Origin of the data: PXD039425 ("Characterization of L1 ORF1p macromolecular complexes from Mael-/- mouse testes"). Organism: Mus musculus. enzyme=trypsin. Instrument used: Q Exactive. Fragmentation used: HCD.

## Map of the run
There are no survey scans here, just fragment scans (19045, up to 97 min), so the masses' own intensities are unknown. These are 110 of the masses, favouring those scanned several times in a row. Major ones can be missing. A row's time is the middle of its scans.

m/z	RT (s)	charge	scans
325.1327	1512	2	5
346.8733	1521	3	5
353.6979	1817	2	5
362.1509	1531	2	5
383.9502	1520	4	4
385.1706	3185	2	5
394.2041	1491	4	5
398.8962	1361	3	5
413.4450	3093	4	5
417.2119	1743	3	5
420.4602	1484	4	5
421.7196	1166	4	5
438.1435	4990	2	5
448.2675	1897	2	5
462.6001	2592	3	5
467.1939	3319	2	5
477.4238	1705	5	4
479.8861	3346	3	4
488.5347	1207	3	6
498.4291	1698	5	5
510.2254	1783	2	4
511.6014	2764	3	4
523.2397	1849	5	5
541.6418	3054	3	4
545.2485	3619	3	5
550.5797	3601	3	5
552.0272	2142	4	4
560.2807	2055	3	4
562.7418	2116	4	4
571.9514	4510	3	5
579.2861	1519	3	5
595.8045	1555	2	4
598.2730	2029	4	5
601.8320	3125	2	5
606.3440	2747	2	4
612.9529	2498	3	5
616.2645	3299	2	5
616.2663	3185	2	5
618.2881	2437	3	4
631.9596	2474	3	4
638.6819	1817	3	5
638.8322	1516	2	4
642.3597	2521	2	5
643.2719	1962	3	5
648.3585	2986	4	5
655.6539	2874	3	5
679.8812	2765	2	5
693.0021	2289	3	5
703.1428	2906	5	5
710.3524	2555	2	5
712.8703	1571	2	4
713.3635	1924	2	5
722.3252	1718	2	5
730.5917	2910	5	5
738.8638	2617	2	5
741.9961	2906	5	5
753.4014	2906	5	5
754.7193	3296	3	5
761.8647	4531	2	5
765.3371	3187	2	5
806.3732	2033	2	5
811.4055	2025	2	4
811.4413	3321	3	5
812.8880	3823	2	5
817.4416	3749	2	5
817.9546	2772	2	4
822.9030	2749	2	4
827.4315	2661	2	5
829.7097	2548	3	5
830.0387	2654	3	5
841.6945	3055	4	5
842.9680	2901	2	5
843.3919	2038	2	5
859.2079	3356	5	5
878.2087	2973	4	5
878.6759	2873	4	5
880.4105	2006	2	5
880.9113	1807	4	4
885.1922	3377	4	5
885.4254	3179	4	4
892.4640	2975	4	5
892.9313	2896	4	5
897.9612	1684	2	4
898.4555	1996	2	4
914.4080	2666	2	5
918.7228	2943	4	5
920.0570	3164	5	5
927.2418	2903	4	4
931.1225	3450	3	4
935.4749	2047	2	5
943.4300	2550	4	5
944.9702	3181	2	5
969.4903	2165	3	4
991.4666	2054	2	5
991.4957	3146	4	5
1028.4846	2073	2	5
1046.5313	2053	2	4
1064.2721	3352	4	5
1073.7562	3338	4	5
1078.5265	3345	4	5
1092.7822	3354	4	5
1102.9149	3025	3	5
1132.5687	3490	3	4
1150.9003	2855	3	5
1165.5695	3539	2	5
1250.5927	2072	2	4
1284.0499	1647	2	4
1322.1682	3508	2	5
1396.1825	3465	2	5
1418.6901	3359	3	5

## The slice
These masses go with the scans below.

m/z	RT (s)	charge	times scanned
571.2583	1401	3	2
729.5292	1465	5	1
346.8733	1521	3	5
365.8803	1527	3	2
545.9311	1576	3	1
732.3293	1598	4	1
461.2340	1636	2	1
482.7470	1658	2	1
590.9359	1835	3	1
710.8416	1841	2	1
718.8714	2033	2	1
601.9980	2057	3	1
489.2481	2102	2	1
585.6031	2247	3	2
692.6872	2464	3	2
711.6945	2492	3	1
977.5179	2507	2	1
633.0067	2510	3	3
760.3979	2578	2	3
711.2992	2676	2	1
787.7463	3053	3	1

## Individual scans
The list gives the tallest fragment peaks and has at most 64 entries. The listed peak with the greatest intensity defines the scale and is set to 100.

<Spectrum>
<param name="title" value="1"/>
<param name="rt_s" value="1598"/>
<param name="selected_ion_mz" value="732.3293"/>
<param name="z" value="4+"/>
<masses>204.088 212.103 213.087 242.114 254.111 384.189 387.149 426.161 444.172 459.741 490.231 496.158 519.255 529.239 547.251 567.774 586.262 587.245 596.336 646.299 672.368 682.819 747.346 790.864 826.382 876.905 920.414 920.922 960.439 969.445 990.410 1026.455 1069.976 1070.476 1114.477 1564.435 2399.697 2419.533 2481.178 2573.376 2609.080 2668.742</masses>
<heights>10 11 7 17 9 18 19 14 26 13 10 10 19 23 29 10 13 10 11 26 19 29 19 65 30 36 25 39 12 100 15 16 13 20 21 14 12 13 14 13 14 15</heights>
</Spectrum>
Assigned peaks:
- 459.741: y7++
- 567.774: y9++
- 682.819: y11++
- 747.346: y12++
- 790.864: y13++
- 826.382: y14++
- 876.905: y15++
- 920.414: y16++
- 646.299: y17+++
- 1026.455: y18++
- 1069.976: y19++
- 384.189: b5
- 547.251: b6
- 990.410: b11
- 960.439: y17-NH3++
- 529.239: b6-H2O
- 586.262: b7-H2O
- 519.255: a6
- 212.103: int(GGP)
- 213.087: int(DP)
- 242.114: int(GPS)
- 387.149: int(PSSD)
- 920.922: y16++ isotope
- 1070.476: y19++ isotope
Best match: TGGPAYGPSSDPSTASETESEKREESNR
Certainty: probable, 90%

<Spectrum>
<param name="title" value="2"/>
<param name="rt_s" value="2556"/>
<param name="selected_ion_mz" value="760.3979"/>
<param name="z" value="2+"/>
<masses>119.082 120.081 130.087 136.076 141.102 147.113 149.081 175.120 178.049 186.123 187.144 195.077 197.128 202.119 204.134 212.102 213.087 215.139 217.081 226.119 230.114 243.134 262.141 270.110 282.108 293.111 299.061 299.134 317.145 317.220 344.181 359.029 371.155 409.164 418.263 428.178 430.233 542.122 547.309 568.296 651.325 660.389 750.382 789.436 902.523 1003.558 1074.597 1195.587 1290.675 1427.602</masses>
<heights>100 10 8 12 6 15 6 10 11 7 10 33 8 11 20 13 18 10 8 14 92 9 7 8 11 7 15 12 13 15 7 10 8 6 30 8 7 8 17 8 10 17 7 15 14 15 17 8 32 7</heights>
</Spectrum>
Assigned peaks:
- 147.113: y1
- 204.134: y2
- 317.220: y3
- 418.263: y4
- 547.309: y5
- 660.389: y6
- 789.436: y7
- 902.523: y8
- 1003.558: y9
- 1074.597: y10
- 1290.675: y12
- 230.114: b2
- 317.145: b3
- 130.087: y1-NH3
- 186.123: y2-H2O
- 212.102: b2-H2O
- 213.087: b2-NH3
- 299.134: b3-H2O
- 428.178: b4-H2O
- 202.119: a2
- 187.144: int(TL-CO)
- 197.128: int(TL-H2O)
- 215.139: int(TL)
- 217.081: int(SE)
- 243.134: int(LE)
- 344.181: int(TLE)
Best match: TQSEATLEIETLGK
Certainty: confident, 99%

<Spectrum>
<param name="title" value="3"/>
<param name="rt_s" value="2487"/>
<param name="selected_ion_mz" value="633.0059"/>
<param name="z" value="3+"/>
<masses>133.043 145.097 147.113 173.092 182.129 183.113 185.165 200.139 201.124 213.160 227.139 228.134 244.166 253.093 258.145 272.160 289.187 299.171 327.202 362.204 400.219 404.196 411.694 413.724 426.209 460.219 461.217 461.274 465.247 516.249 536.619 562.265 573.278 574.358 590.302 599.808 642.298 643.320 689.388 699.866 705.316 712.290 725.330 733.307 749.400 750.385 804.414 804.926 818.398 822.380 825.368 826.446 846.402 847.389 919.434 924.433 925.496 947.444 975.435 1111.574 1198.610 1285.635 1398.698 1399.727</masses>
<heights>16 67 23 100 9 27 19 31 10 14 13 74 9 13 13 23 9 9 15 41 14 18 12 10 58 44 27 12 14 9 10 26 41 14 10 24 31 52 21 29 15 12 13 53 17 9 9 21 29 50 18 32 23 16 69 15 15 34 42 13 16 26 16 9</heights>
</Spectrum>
Assigned peaks:
- 147.113: y1
- 362.204: y3
- 461.274: y4
- 574.358: y5
- 689.388: y6
- 826.446: y7
- 413.724: y7++
- 1111.574: y10
- 1198.610: y11
- 599.808: y11++
- 1285.635: y12
- 643.320: y12++
- 699.866: y13++
- 749.400: y14++
- 173.092: b2
- 272.160: b3
- 400.219: b4
- 258.145: y2-NH3
- 804.414: y15-H2O++
- 804.926: y15-NH3++
- 145.097: a2
- 244.166: a3
- 299.171: int(AVQ)
- 327.202: int(VQV)
- 465.247: int(VHDI)
Best match: TAVQVLSSGEVHDIVSQK
Certainty: confident, 99%

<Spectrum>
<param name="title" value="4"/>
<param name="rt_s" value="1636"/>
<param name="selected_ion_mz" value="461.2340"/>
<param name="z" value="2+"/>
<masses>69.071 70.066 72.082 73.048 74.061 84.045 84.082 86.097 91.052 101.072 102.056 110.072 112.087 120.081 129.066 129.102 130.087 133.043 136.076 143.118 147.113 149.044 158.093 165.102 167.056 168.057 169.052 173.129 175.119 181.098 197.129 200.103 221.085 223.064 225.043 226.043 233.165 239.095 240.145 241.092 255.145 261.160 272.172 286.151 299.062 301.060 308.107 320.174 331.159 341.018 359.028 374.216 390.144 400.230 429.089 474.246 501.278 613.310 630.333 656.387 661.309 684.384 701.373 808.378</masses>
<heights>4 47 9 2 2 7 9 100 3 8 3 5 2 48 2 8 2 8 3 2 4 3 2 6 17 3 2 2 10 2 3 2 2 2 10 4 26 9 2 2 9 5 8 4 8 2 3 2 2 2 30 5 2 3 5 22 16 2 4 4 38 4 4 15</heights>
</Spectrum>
Assigned peaks:
- 175.119: y1
- 272.172: y2
- 400.230: y3
- 501.278: y4
- 661.309: y5
- 331.159: y5++
- 808.378: y6
- 261.160: b2
- 158.093: y1-NH3
- 255.145: y2-NH3
- 233.165: a2
- 308.107: int(FC[Carbamidomethyl])
- 390.144: int(C[Carbamidomethyl]TQ)
- 70.066: imm. P
- 74.061: imm. T
- 84.045: imm. Q-NH3
- 86.097: imm. L/I
- 101.072: imm. Q
- 112.087: imm. R-NH3
- 120.081: imm. F
- 133.043: imm. C(cam)
Best match: IFC[Carbamidomethyl]TQPR
Certainty: confident, 99%

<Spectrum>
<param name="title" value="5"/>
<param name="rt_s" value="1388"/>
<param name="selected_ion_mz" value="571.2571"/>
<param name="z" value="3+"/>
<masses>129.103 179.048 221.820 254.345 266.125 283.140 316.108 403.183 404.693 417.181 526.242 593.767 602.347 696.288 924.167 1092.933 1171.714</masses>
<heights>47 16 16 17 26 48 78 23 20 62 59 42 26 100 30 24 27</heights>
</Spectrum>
Assigned peaks:
- 179.048: y1
- 316.108: y2
- 526.242: y4
- 404.693: y7++
- 266.125: b2
- 417.181: b7++
- 593.767: b11++
- 283.140: int(PGQ)
Best match: HQEETAHAPGQPLHC[Carbamidomethyl]
Certainty: confident, 99%

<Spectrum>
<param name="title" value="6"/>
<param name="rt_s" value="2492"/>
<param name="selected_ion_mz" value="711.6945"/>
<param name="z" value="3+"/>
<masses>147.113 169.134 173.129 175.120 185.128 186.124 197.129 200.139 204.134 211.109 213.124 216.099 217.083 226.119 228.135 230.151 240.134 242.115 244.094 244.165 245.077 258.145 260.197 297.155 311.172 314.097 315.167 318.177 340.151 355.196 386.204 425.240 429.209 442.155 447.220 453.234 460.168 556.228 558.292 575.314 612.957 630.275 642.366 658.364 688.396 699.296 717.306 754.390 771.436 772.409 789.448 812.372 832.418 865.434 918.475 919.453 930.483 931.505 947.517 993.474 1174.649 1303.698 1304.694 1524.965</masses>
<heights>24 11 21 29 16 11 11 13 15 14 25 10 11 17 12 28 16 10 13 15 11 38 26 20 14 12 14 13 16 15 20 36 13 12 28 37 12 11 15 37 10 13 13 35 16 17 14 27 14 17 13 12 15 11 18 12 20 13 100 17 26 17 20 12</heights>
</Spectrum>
Assigned peaks:
- 147.113: y1
- 204.134: y2
- 318.177: y3
- 447.220: y4
- 575.314: y5
- 688.396: y6
- 789.448: y7
- 947.517: y9
- 1174.649: y11
- 1303.698: y12
- 258.145: b2
- 315.167: b3
- 386.204: b4
- 630.275: b6
- 717.306: b7
- 186.124: y2-H2O
- 429.209: y4-H2O
- 558.292: y5-NH3
- 771.436: y7-H2O
- 930.483: y9-NH3
- 865.434: y16-H2O++
- 240.134: b2-H2O
- 297.155: b3-H2O
- 699.296: b7-H2O
- 812.372: b8-H2O
- 230.151: a2
- 200.139: int(NI-CO)
- 216.099: int(SGA)
- 217.083: int(ED-CO)
- 228.135: int(NI)
- 244.094: int(EN)
- 245.077: int(ED)
- 1304.694: y12 isotope
Best match: [Carbamidomethyl]-ISGAEDSIENIGTTIKENGK
Certainty: likely, 75%
Not ruled out: another sequence or form (unlikely, 25%)

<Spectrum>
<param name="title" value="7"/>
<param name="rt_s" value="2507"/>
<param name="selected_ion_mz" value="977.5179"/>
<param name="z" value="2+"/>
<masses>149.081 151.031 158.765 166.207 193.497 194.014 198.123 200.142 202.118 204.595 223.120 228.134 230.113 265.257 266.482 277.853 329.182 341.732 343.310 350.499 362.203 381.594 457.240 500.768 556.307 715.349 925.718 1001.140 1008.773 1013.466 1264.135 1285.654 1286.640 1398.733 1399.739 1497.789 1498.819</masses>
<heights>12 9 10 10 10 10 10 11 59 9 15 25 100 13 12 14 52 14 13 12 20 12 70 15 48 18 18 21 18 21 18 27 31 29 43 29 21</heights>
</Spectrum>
Assigned peaks:
- 362.203: y3
- 1398.733: y13
- 1497.789: y14
- 230.113: b2
- 329.182: b3
- 457.240: b4
- 556.307: b5
- 202.118: a2
- 228.134: int(VQ)
- 1399.739: y13 isotope
Best match: [Carbamidomethyl]-TAVQVLSSGEVHDIVSQK
Certainty: possible, 40%
Not ruled out: another sequence or form (possible, 60%)

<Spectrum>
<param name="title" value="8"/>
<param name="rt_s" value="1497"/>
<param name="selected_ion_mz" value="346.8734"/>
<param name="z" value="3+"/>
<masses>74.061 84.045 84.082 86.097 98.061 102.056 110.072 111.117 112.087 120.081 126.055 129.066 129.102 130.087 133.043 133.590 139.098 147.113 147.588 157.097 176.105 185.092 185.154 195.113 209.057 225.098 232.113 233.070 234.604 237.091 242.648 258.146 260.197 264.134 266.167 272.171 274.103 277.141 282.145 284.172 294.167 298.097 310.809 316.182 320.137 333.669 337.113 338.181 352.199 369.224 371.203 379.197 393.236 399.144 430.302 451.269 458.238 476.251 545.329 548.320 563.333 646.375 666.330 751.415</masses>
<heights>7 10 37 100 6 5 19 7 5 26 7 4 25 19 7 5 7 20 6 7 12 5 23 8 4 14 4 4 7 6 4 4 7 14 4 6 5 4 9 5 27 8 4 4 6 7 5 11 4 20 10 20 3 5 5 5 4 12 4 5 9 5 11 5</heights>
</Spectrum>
Assigned peaks:
- 147.113: y1
- 74.061: y1++
- 260.197: y2
- 430.302: y4
- 545.329: y5
- 646.375: y6
- 294.167: b2
- 147.588: b2++
- 393.236: b3
- 666.330: b6
- 333.669: b6++
- 129.102: y1-H2O
- 130.087: y1-NH3
- 277.141: b2-NH3
- 274.103: int(TDG)
- 338.181: int(HVT)
- 84.082: imm. K-NH3
- 86.097: imm. L/I
- 110.072: imm. H
- 112.087: imm. R-NH3
Best match: RHVTDGLLK
Certainty: confident, 99%

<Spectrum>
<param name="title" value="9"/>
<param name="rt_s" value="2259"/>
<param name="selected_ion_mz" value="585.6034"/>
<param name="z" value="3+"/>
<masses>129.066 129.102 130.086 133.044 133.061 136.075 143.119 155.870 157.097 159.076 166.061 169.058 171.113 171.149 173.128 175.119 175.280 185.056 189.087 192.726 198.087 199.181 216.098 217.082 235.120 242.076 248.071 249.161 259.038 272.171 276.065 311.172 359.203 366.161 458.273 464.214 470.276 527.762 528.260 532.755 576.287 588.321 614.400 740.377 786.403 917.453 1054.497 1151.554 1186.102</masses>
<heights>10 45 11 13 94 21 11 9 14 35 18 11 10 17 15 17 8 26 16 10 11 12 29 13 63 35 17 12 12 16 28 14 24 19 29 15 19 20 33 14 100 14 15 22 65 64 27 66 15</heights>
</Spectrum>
Assigned peaks:
- 175.119: y1
- 272.171: y2
- 359.203: y3
- 458.273: y4
- 786.403: y7
- 917.453: y8
- 1054.497: y9
- 527.762: y9++
- 1151.554: y10
- 576.287: y10++
- 740.377: y14++
- 276.065: b2
- 248.071: a2
- 129.066: int(GA)
- 159.076: int(AS)
- 198.087: int(GAS-H2O)
- 216.098: int(GAS)
- 235.120: int(PH)
- 366.161: int(PHM)
- 133.044: imm. C(cam)
Best match: DC[Carbamidomethyl]GASLPHMAQEVSPR
Certainty: confident, 99%

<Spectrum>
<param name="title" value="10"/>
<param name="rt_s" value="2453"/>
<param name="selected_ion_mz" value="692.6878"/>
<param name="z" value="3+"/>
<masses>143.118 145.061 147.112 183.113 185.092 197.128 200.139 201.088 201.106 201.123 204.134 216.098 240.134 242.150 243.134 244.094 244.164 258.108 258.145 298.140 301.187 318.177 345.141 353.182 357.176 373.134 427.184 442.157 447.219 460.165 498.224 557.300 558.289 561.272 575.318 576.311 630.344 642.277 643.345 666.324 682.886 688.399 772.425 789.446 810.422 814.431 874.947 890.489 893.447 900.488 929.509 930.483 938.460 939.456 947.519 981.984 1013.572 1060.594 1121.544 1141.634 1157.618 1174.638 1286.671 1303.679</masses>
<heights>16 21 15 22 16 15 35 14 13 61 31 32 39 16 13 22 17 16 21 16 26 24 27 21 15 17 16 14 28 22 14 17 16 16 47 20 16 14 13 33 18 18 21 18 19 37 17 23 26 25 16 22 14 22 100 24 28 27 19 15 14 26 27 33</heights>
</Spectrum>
Assigned peaks:
- 147.112: y1
- 204.134: y2
- 318.177: y3
- 447.219: y4
- 575.318: y5
- 688.399: y6
- 789.446: y7
- 890.489: y8
- 947.519: y9
- 1060.594: y10
- 1174.638: y11
- 1303.679: y12
- 938.460: y18++
- 981.984: y19++
- 201.123: b2
- 258.145: b3
- 557.300: y5-H2O
- 558.289: y5-NH3
- 772.425: y7-NH3
- 929.509: y9-H2O
- 930.483: y9-NH3
- 1157.618: y11-NH3
- 643.345: y12-H2O++
- 183.113: b2-H2O
- 240.134: b3-H2O
- 642.277: b7-H2O
- 145.061: int(SG)
- 201.088: int(AE)
- 216.098: int(SGA)
- 243.134: int(IE)
- 244.094: int(EN)
- 258.108: int(GAE)
- 345.141: int(SGAE)
- 357.176: int(IEN)
- 373.134: int(GAED)
Best match: ISGAEDSIENIGTTIKENGK
Certainty: confident, 98%

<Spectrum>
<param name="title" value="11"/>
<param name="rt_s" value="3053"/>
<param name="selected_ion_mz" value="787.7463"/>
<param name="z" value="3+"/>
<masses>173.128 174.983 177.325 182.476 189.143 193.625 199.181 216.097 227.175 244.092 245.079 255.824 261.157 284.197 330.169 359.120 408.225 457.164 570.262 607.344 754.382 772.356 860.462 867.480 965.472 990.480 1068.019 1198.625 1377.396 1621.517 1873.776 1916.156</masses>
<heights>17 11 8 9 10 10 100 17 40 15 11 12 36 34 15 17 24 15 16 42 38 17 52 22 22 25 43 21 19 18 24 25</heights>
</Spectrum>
Assigned peaks:
- 261.157: y2
- 408.225: y3
- 860.462: y8
- 1068.019: y19++
- 227.175: b2
- 284.197: b3
- 199.181: a2
- 216.097: int(EN-CO)
- 244.092: int(EN)
- 245.079: int(DE)
- 359.120: int(DEN)
Best match: IIGVDENEDFQLKGPANIFNK
Certainty: probable, 90%

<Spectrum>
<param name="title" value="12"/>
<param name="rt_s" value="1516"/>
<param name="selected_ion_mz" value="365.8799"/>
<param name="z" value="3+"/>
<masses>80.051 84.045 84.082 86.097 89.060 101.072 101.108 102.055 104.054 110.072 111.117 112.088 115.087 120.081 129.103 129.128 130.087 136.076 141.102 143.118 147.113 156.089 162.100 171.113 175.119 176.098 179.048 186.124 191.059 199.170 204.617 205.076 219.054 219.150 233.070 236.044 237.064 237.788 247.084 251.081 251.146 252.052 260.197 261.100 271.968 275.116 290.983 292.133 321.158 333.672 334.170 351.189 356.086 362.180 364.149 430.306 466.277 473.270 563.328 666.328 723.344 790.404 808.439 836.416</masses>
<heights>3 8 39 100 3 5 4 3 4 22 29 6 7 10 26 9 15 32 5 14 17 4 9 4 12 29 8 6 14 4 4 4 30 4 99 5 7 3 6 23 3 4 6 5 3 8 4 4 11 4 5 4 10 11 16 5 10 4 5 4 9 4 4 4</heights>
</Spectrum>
Assigned peaks:
- 147.113: y1
- 260.197: y2
- 430.306: y4
- 351.189: b2
- 176.098: b2++
- 666.328: b5
- 333.672: b5++
- 362.180: b6++
- 129.103: y1-H2O
- 130.087: y1-NH3
- 84.082: imm. K-NH3
- 86.097: imm. L/I
- 101.108: imm. K
- 110.072: imm. H
- 112.088: imm. R-NH3
Best match: [Carbamidomethyl]-RHVTDGLLK
Certainty: unlikely, 30%
Not ruled out: RH[Carbamidomethyl]VTDGLLK (unlikely, 25%); another sequence or form (possible, 45%)
Too few site-determining ions to place the modification firmly.

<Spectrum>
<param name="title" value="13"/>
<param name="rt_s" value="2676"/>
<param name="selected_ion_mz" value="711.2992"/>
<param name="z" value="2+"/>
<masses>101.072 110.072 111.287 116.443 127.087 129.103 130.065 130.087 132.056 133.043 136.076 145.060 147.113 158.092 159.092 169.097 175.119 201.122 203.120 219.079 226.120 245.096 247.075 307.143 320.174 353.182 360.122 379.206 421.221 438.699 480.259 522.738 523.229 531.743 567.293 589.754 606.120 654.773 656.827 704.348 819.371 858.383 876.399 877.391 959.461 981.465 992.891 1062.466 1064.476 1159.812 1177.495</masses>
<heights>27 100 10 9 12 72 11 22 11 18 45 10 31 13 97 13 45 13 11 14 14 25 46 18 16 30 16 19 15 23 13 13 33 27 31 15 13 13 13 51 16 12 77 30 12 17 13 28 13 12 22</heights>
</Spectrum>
Assigned peaks:
- 175.119: y1
- 379.206: y3
- 480.259: y4
- 567.293: y5
- 704.348: y6
- 819.371: y7
- 876.399: y8
- 438.699: y8++
- 1062.466: y9
- 531.743: y9++
- 1177.495: y10
- 654.773: y11++
- 245.096: b2
- 360.122: b3
- 158.092: y1-NH3
- 858.383: y8-H2O
- 522.738: y9-H2O++
- 523.229: y9-NH3++
- 219.079: int(MD-CO)
- 247.075: int(MD)
- 110.072: imm. H
- 159.092: imm. W
Best match: [Acetyl]-AMDWGDHSTGFR
Certainty: confident, 99%

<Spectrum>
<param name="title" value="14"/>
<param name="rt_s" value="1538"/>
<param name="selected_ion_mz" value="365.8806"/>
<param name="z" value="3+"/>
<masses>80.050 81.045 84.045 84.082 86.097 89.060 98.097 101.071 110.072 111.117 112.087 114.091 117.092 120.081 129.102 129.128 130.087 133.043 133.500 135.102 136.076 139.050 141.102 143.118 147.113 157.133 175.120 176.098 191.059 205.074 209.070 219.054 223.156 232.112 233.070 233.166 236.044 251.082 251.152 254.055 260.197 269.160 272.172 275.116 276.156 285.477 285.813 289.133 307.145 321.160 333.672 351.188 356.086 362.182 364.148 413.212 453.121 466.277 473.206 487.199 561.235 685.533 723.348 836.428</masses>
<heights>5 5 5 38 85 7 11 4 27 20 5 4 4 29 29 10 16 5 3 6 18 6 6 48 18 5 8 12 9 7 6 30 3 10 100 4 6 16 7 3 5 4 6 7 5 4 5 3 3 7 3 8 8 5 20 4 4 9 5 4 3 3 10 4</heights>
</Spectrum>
Assigned peaks:
- 147.113: y1
- 260.197: y2
- 351.188: b2
- 176.098: b2++
- 276.156: b4++
- 333.672: b5++
- 723.348: b6
- 362.182: b6++
- 836.428: b7
- 129.102: y1-H2O
- 130.087: y1-NH3
- 84.082: imm. K-NH3
- 86.097: imm. L/I
- 110.072: imm. H
- 112.087: imm. R-NH3
Best match: RH[Carbamidomethyl]VTDGLLK
Certainty: possible, 40%
Not ruled out: [Carbamidomethyl]-RHVTDGLLK (unlikely, 35%); another sequence or form (unlikely, 25%)
Too few site-determining ions to place the modification firmly.

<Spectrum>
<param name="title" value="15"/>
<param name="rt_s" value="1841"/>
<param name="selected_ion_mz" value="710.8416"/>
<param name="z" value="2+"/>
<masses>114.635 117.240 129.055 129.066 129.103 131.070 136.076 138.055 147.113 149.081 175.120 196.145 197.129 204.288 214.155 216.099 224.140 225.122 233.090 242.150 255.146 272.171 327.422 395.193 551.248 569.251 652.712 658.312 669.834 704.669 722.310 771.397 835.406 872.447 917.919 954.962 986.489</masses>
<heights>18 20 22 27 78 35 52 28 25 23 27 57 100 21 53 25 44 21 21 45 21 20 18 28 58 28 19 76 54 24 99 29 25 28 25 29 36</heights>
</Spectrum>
Assigned peaks:
- 175.120: y1
- 272.171: y2
- 722.310: y6
- 835.406: y7
- 242.150: b2
- 255.146: y2-NH3
- 658.312: y6-CH4SO
- 771.397: y7-CH4SO
- 872.447: y8-CH4SO
- 986.489: y9-CH4SO
- 224.140: b2-H2O
- 225.122: b2-NH3
- 569.251: b5-NH3
- 214.155: a2
Best match: QLENTISEM[Oxidation]SPR
Certainty: probable, 90%

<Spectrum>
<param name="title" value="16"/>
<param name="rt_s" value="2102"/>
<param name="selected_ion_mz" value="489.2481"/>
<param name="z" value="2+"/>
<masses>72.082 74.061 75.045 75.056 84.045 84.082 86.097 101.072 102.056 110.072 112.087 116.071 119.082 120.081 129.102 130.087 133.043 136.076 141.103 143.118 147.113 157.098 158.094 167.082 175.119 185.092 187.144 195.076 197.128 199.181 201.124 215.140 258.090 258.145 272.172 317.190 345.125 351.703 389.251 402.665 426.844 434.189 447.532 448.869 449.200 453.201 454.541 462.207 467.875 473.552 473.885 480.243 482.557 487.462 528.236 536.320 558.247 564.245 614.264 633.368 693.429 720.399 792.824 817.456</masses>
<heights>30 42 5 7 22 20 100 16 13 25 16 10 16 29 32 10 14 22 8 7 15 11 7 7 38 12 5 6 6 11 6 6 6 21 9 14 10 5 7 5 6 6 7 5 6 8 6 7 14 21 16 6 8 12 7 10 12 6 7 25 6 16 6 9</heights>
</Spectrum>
Assigned peaks:
- 175.119: y1
- 389.251: y3
- 536.320: y4
- 633.368: y5
- 317.190: y5++
- 720.399: y6
- 817.456: y7
- 258.090: b2
- 345.125: b3
- 158.094: y1-NH3
- 351.703: y6-H2O++
- 133.043: a1
- 480.243: precursor-H2O++
- 74.061: imm. T
- 86.097: imm. L/I
- 112.087: imm. R-NH3
- 120.081: imm. F
Best match: C[Carbamidomethyl]PSPFLTR
Certainty: confident, 99%

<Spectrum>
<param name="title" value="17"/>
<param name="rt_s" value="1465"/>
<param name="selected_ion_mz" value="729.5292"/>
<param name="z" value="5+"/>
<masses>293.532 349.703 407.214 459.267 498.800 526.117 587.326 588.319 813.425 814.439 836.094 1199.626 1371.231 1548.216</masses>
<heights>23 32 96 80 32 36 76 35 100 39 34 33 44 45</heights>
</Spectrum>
Assigned peaks:
- 459.267: y4
- 587.326: y5
- 813.425: y7
- 407.214: y7++
Best match: SPTPQN[Deamidated]QDGDTM[Oxidation]VEKGSDHSSDKSPSTPEQGVQR
Certainty: unlikely, 20%
Not ruled out: SPTPQNQDGDTM[Oxidation]VEKGSDHSSDKSPSTPEQGVQR via the M+1 peak (unlikely, 20%); SPTPQ[Deamidated]NQDGDTM[Oxidation]VEKGSDHSSDKSPSTPEQGVQR (unlikely, 5%); SPTPQNQ[Deamidated]DGDTM[Oxidation]VEKGSDHSSDKSPSTPEQGVQR (unlikely, 5%); another sequence or form (possible, 50%)
Deamidation and a 13C precursor both add about 1 Da.

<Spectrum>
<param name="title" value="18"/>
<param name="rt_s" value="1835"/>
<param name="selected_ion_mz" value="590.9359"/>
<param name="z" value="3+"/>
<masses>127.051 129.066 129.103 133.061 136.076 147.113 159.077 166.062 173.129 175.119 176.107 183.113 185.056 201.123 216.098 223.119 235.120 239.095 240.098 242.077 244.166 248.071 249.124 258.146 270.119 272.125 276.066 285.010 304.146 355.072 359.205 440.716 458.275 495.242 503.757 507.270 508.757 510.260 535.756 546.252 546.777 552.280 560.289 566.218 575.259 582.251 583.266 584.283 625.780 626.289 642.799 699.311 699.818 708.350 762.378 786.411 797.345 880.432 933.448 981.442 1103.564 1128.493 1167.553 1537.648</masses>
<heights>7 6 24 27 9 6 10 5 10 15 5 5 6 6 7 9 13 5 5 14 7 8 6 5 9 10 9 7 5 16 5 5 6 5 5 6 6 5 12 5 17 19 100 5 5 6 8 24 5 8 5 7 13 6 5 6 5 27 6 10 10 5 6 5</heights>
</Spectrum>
Relative to scan 9, this peptide measures about 16.00 Da heavier. Shared peaks include that scan's b2, y1, y3, y4 and y7. Moved by the same mass, divided by the ion's charge: that scan's y8 to 933.448, y9++ to 535.756, y10 to 1167.553, y10++ to 584.283.
Assigned peaks:
- 175.119: y1
- 359.205: y3
- 458.275: y4
- 786.411: y7
- 933.448: y8
- 535.756: y9++
- 1167.553: y10
- 584.283: y10++
- 276.066: b2
- 503.757: y9-CH4SO++
- 1103.564: y10-CH4SO
- 248.071: a2
Best match: DC[Carbamidomethyl]GASLPHM[Oxidation]AQEVSPR
Certainty: confident, 99%

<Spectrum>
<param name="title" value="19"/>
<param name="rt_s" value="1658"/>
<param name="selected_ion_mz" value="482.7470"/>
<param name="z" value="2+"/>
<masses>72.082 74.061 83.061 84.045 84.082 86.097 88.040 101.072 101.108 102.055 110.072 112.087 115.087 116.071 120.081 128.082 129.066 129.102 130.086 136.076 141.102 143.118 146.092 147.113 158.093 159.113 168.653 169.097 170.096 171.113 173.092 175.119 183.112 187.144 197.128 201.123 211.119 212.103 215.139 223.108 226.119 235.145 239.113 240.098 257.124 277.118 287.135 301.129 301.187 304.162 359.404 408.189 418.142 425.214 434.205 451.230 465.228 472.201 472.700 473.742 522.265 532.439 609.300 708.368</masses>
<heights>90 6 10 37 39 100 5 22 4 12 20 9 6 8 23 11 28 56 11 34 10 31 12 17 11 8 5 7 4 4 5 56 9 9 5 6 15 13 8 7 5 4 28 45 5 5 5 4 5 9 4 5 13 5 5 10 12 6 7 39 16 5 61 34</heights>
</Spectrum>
Assigned peaks:
- 175.119: y1
- 304.162: y2
- 451.230: y3
- 522.265: y4
- 609.300: y5
- 708.368: y6
- 257.124: b2
- 158.093: y1-NH3
- 287.135: y2-NH3
- 434.205: y3-NH3
- 239.113: b2-H2O
- 240.098: b2-NH3
- 425.214: b4-H2O
- 101.072: a1
- 473.742: precursor-H2O++
- 277.118: int(FE)
- 72.082: imm. V
- 84.045: imm. E-H2O
- 102.055: imm. E
- 112.087: imm. R-NH3
- 120.081: imm. F
Best match: QQVSAFER
Certainty: confident, 99%

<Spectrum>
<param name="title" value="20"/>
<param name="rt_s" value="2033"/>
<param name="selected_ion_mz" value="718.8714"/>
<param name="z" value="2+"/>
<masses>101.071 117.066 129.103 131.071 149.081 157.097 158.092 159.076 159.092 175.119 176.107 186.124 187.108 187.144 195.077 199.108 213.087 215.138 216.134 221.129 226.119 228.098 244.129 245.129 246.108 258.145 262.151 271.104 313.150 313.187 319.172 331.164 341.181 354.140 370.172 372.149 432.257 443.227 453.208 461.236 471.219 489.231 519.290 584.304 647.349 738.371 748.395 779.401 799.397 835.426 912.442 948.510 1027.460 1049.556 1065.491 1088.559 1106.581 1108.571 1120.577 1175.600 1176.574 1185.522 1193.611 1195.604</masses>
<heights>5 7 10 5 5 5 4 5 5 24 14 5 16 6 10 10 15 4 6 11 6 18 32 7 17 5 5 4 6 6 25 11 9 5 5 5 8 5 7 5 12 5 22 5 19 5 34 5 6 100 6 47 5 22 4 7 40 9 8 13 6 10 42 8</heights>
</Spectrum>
Assigned peaks:
- 175.119: y1
- 262.151: y2
- 319.172: y3
- 432.257: y4
- 519.290: y5
- 647.349: y6
- 748.395: y7
- 835.426: y8
- 948.510: y9
- 1049.556: y10
- 1106.581: y11
- 1193.611: y12
- 244.129: b3
- 331.164: b4
- 489.231: b6
- 1175.600: b13
- 158.092: y1-NH3
- 226.119: b3-H2O
- 313.150: b4-H2O
- 370.172: b5-H2O
- 471.219: b6-H2O
- 584.304: b7-H2O
- 117.066: a2
- 216.134: a3
- 461.236: a6
- 129.103: int(GV-CO)
- 157.097: int(GV)
- 159.076: int(GT)
- 187.108: int(VS)
- 187.144: int(TL-CO)
- 215.138: int(TL)
- 228.098: int(SGT-H2O)
- 246.108: int(SGT)
- 258.145: int(SLG)
- 101.071: imm. Q
Best match: SGVSGTLSTQSLGSR
Certainty: confident, 99%

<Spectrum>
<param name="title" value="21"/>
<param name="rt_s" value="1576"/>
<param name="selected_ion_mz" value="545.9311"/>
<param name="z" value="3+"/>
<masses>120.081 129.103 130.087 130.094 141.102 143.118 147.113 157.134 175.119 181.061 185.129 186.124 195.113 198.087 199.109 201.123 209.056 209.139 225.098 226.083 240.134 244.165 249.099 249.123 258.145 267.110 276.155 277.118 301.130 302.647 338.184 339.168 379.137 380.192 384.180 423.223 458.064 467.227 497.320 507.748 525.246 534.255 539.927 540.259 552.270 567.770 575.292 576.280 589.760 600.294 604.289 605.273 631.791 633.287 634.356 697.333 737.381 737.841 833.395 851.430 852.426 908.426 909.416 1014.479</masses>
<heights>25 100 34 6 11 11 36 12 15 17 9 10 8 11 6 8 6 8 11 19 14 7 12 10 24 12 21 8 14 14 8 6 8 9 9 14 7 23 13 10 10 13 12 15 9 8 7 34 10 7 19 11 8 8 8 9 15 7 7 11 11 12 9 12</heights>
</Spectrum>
Assigned peaks:
- 147.113: y1
- 276.155: y2
- 423.223: y3
- 552.270: y4
- 737.381: y6
- 851.430: y7
- 1014.479: y8
- 507.748: y8++
- 576.280: y9++
- 697.333: y11++
- 129.103: y1-H2O
- 130.087: y1-NH3
- 258.145: y2-H2O
- 534.255: y4-H2O
- 567.770: y9-NH3++
- 631.791: y10-H2O++
- 225.098: b2-H2O
- 226.083: b2-NH3
- 338.184: b3-H2O
- 339.168: b3-NH3
- 467.227: b4-H2O
- 604.289: b5-H2O
- 605.273: b5-NH3
- 302.647: b5-H2O++
- 384.180: b6-H2O++
- 539.927: precursor-H2O+++
- 540.259: precursor-NH3+++
- 186.124: int(GK)
- 249.099: int(EH-H2O)
- 249.123: int(EF-CO)
- 267.110: int(EH)
- 277.118: int(EF)
- 301.130: int(HY)
- 380.192: int(LEH)
- 120.081: imm. F
- 852.426: y7 isotope
Best match: QNLEHYNGKEFEK
Certainty: confident, 99%

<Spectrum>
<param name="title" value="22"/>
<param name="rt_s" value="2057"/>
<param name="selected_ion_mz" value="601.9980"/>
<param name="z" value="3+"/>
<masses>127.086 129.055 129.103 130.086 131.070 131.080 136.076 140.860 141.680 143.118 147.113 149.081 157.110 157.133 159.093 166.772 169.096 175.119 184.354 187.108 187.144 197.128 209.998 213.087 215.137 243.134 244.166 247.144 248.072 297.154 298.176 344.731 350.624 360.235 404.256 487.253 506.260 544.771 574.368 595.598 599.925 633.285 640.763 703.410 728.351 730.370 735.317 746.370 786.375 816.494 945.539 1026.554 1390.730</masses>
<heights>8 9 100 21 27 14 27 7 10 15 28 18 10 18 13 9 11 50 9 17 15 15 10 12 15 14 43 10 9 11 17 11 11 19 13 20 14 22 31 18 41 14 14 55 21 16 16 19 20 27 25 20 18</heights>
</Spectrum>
Assigned peaks:
- 175.119: y1
- 360.235: y3
- 574.368: y5
- 703.410: y6
- 816.494: y7
- 945.539: y8
- 746.370: b7
- 157.110: y1-H2O
- 728.351: b7-H2O
Best match: KTQSEATLEIETLGKR
Certainty: probable, 90%

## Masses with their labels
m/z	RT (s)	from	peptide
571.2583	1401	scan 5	HQEETAHAPGQPLHC[Carbamidomethyl]
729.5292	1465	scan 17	SPTPQN[Deamidated]QDGDTM[Oxidation]VEKGSDHSSDKSPSTPEQGVQR (only a guess)
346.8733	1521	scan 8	RHVTDGLLK
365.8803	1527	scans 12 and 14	RH[Carbamidomethyl]VTDGLLK (only a guess)
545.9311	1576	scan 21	QNLEHYNGKEFEK
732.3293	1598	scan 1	TGGPAYGPSSDPSTASETESEKREESNR
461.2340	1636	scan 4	IFC[Carbamidomethyl]TQPR
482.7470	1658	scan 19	QQVSAFER
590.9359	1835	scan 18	DC[Carbamidomethyl]GASLPHM[Oxidation]AQEVSPR
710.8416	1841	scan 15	QLENTISEM[Oxidation]SPR
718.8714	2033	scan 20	SGVSGTLSTQSLGSR
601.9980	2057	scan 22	KTQSEATLEIETLGKR
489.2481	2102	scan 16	C[Carbamidomethyl]PSPFLTR
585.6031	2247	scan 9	DC[Carbamidomethyl]GASLPHMAQEVSPR
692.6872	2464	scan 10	ISGAEDSIENIGTTIKENGK
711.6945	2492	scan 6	[Carbamidomethyl]-ISGAEDSIENIGTTIKENGK (uncertain)
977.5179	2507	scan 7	[Carbamidomethyl]-TAVQVLSSGEVHDIVSQK (only a guess)
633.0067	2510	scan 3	TAVQVLSSGEVHDIVSQK
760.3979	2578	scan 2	TQSEATLEIETLGK
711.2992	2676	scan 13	[Acetyl]-AMDWGDHSTGFR
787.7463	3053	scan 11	IIGVDENEDFQLKGPANIFNK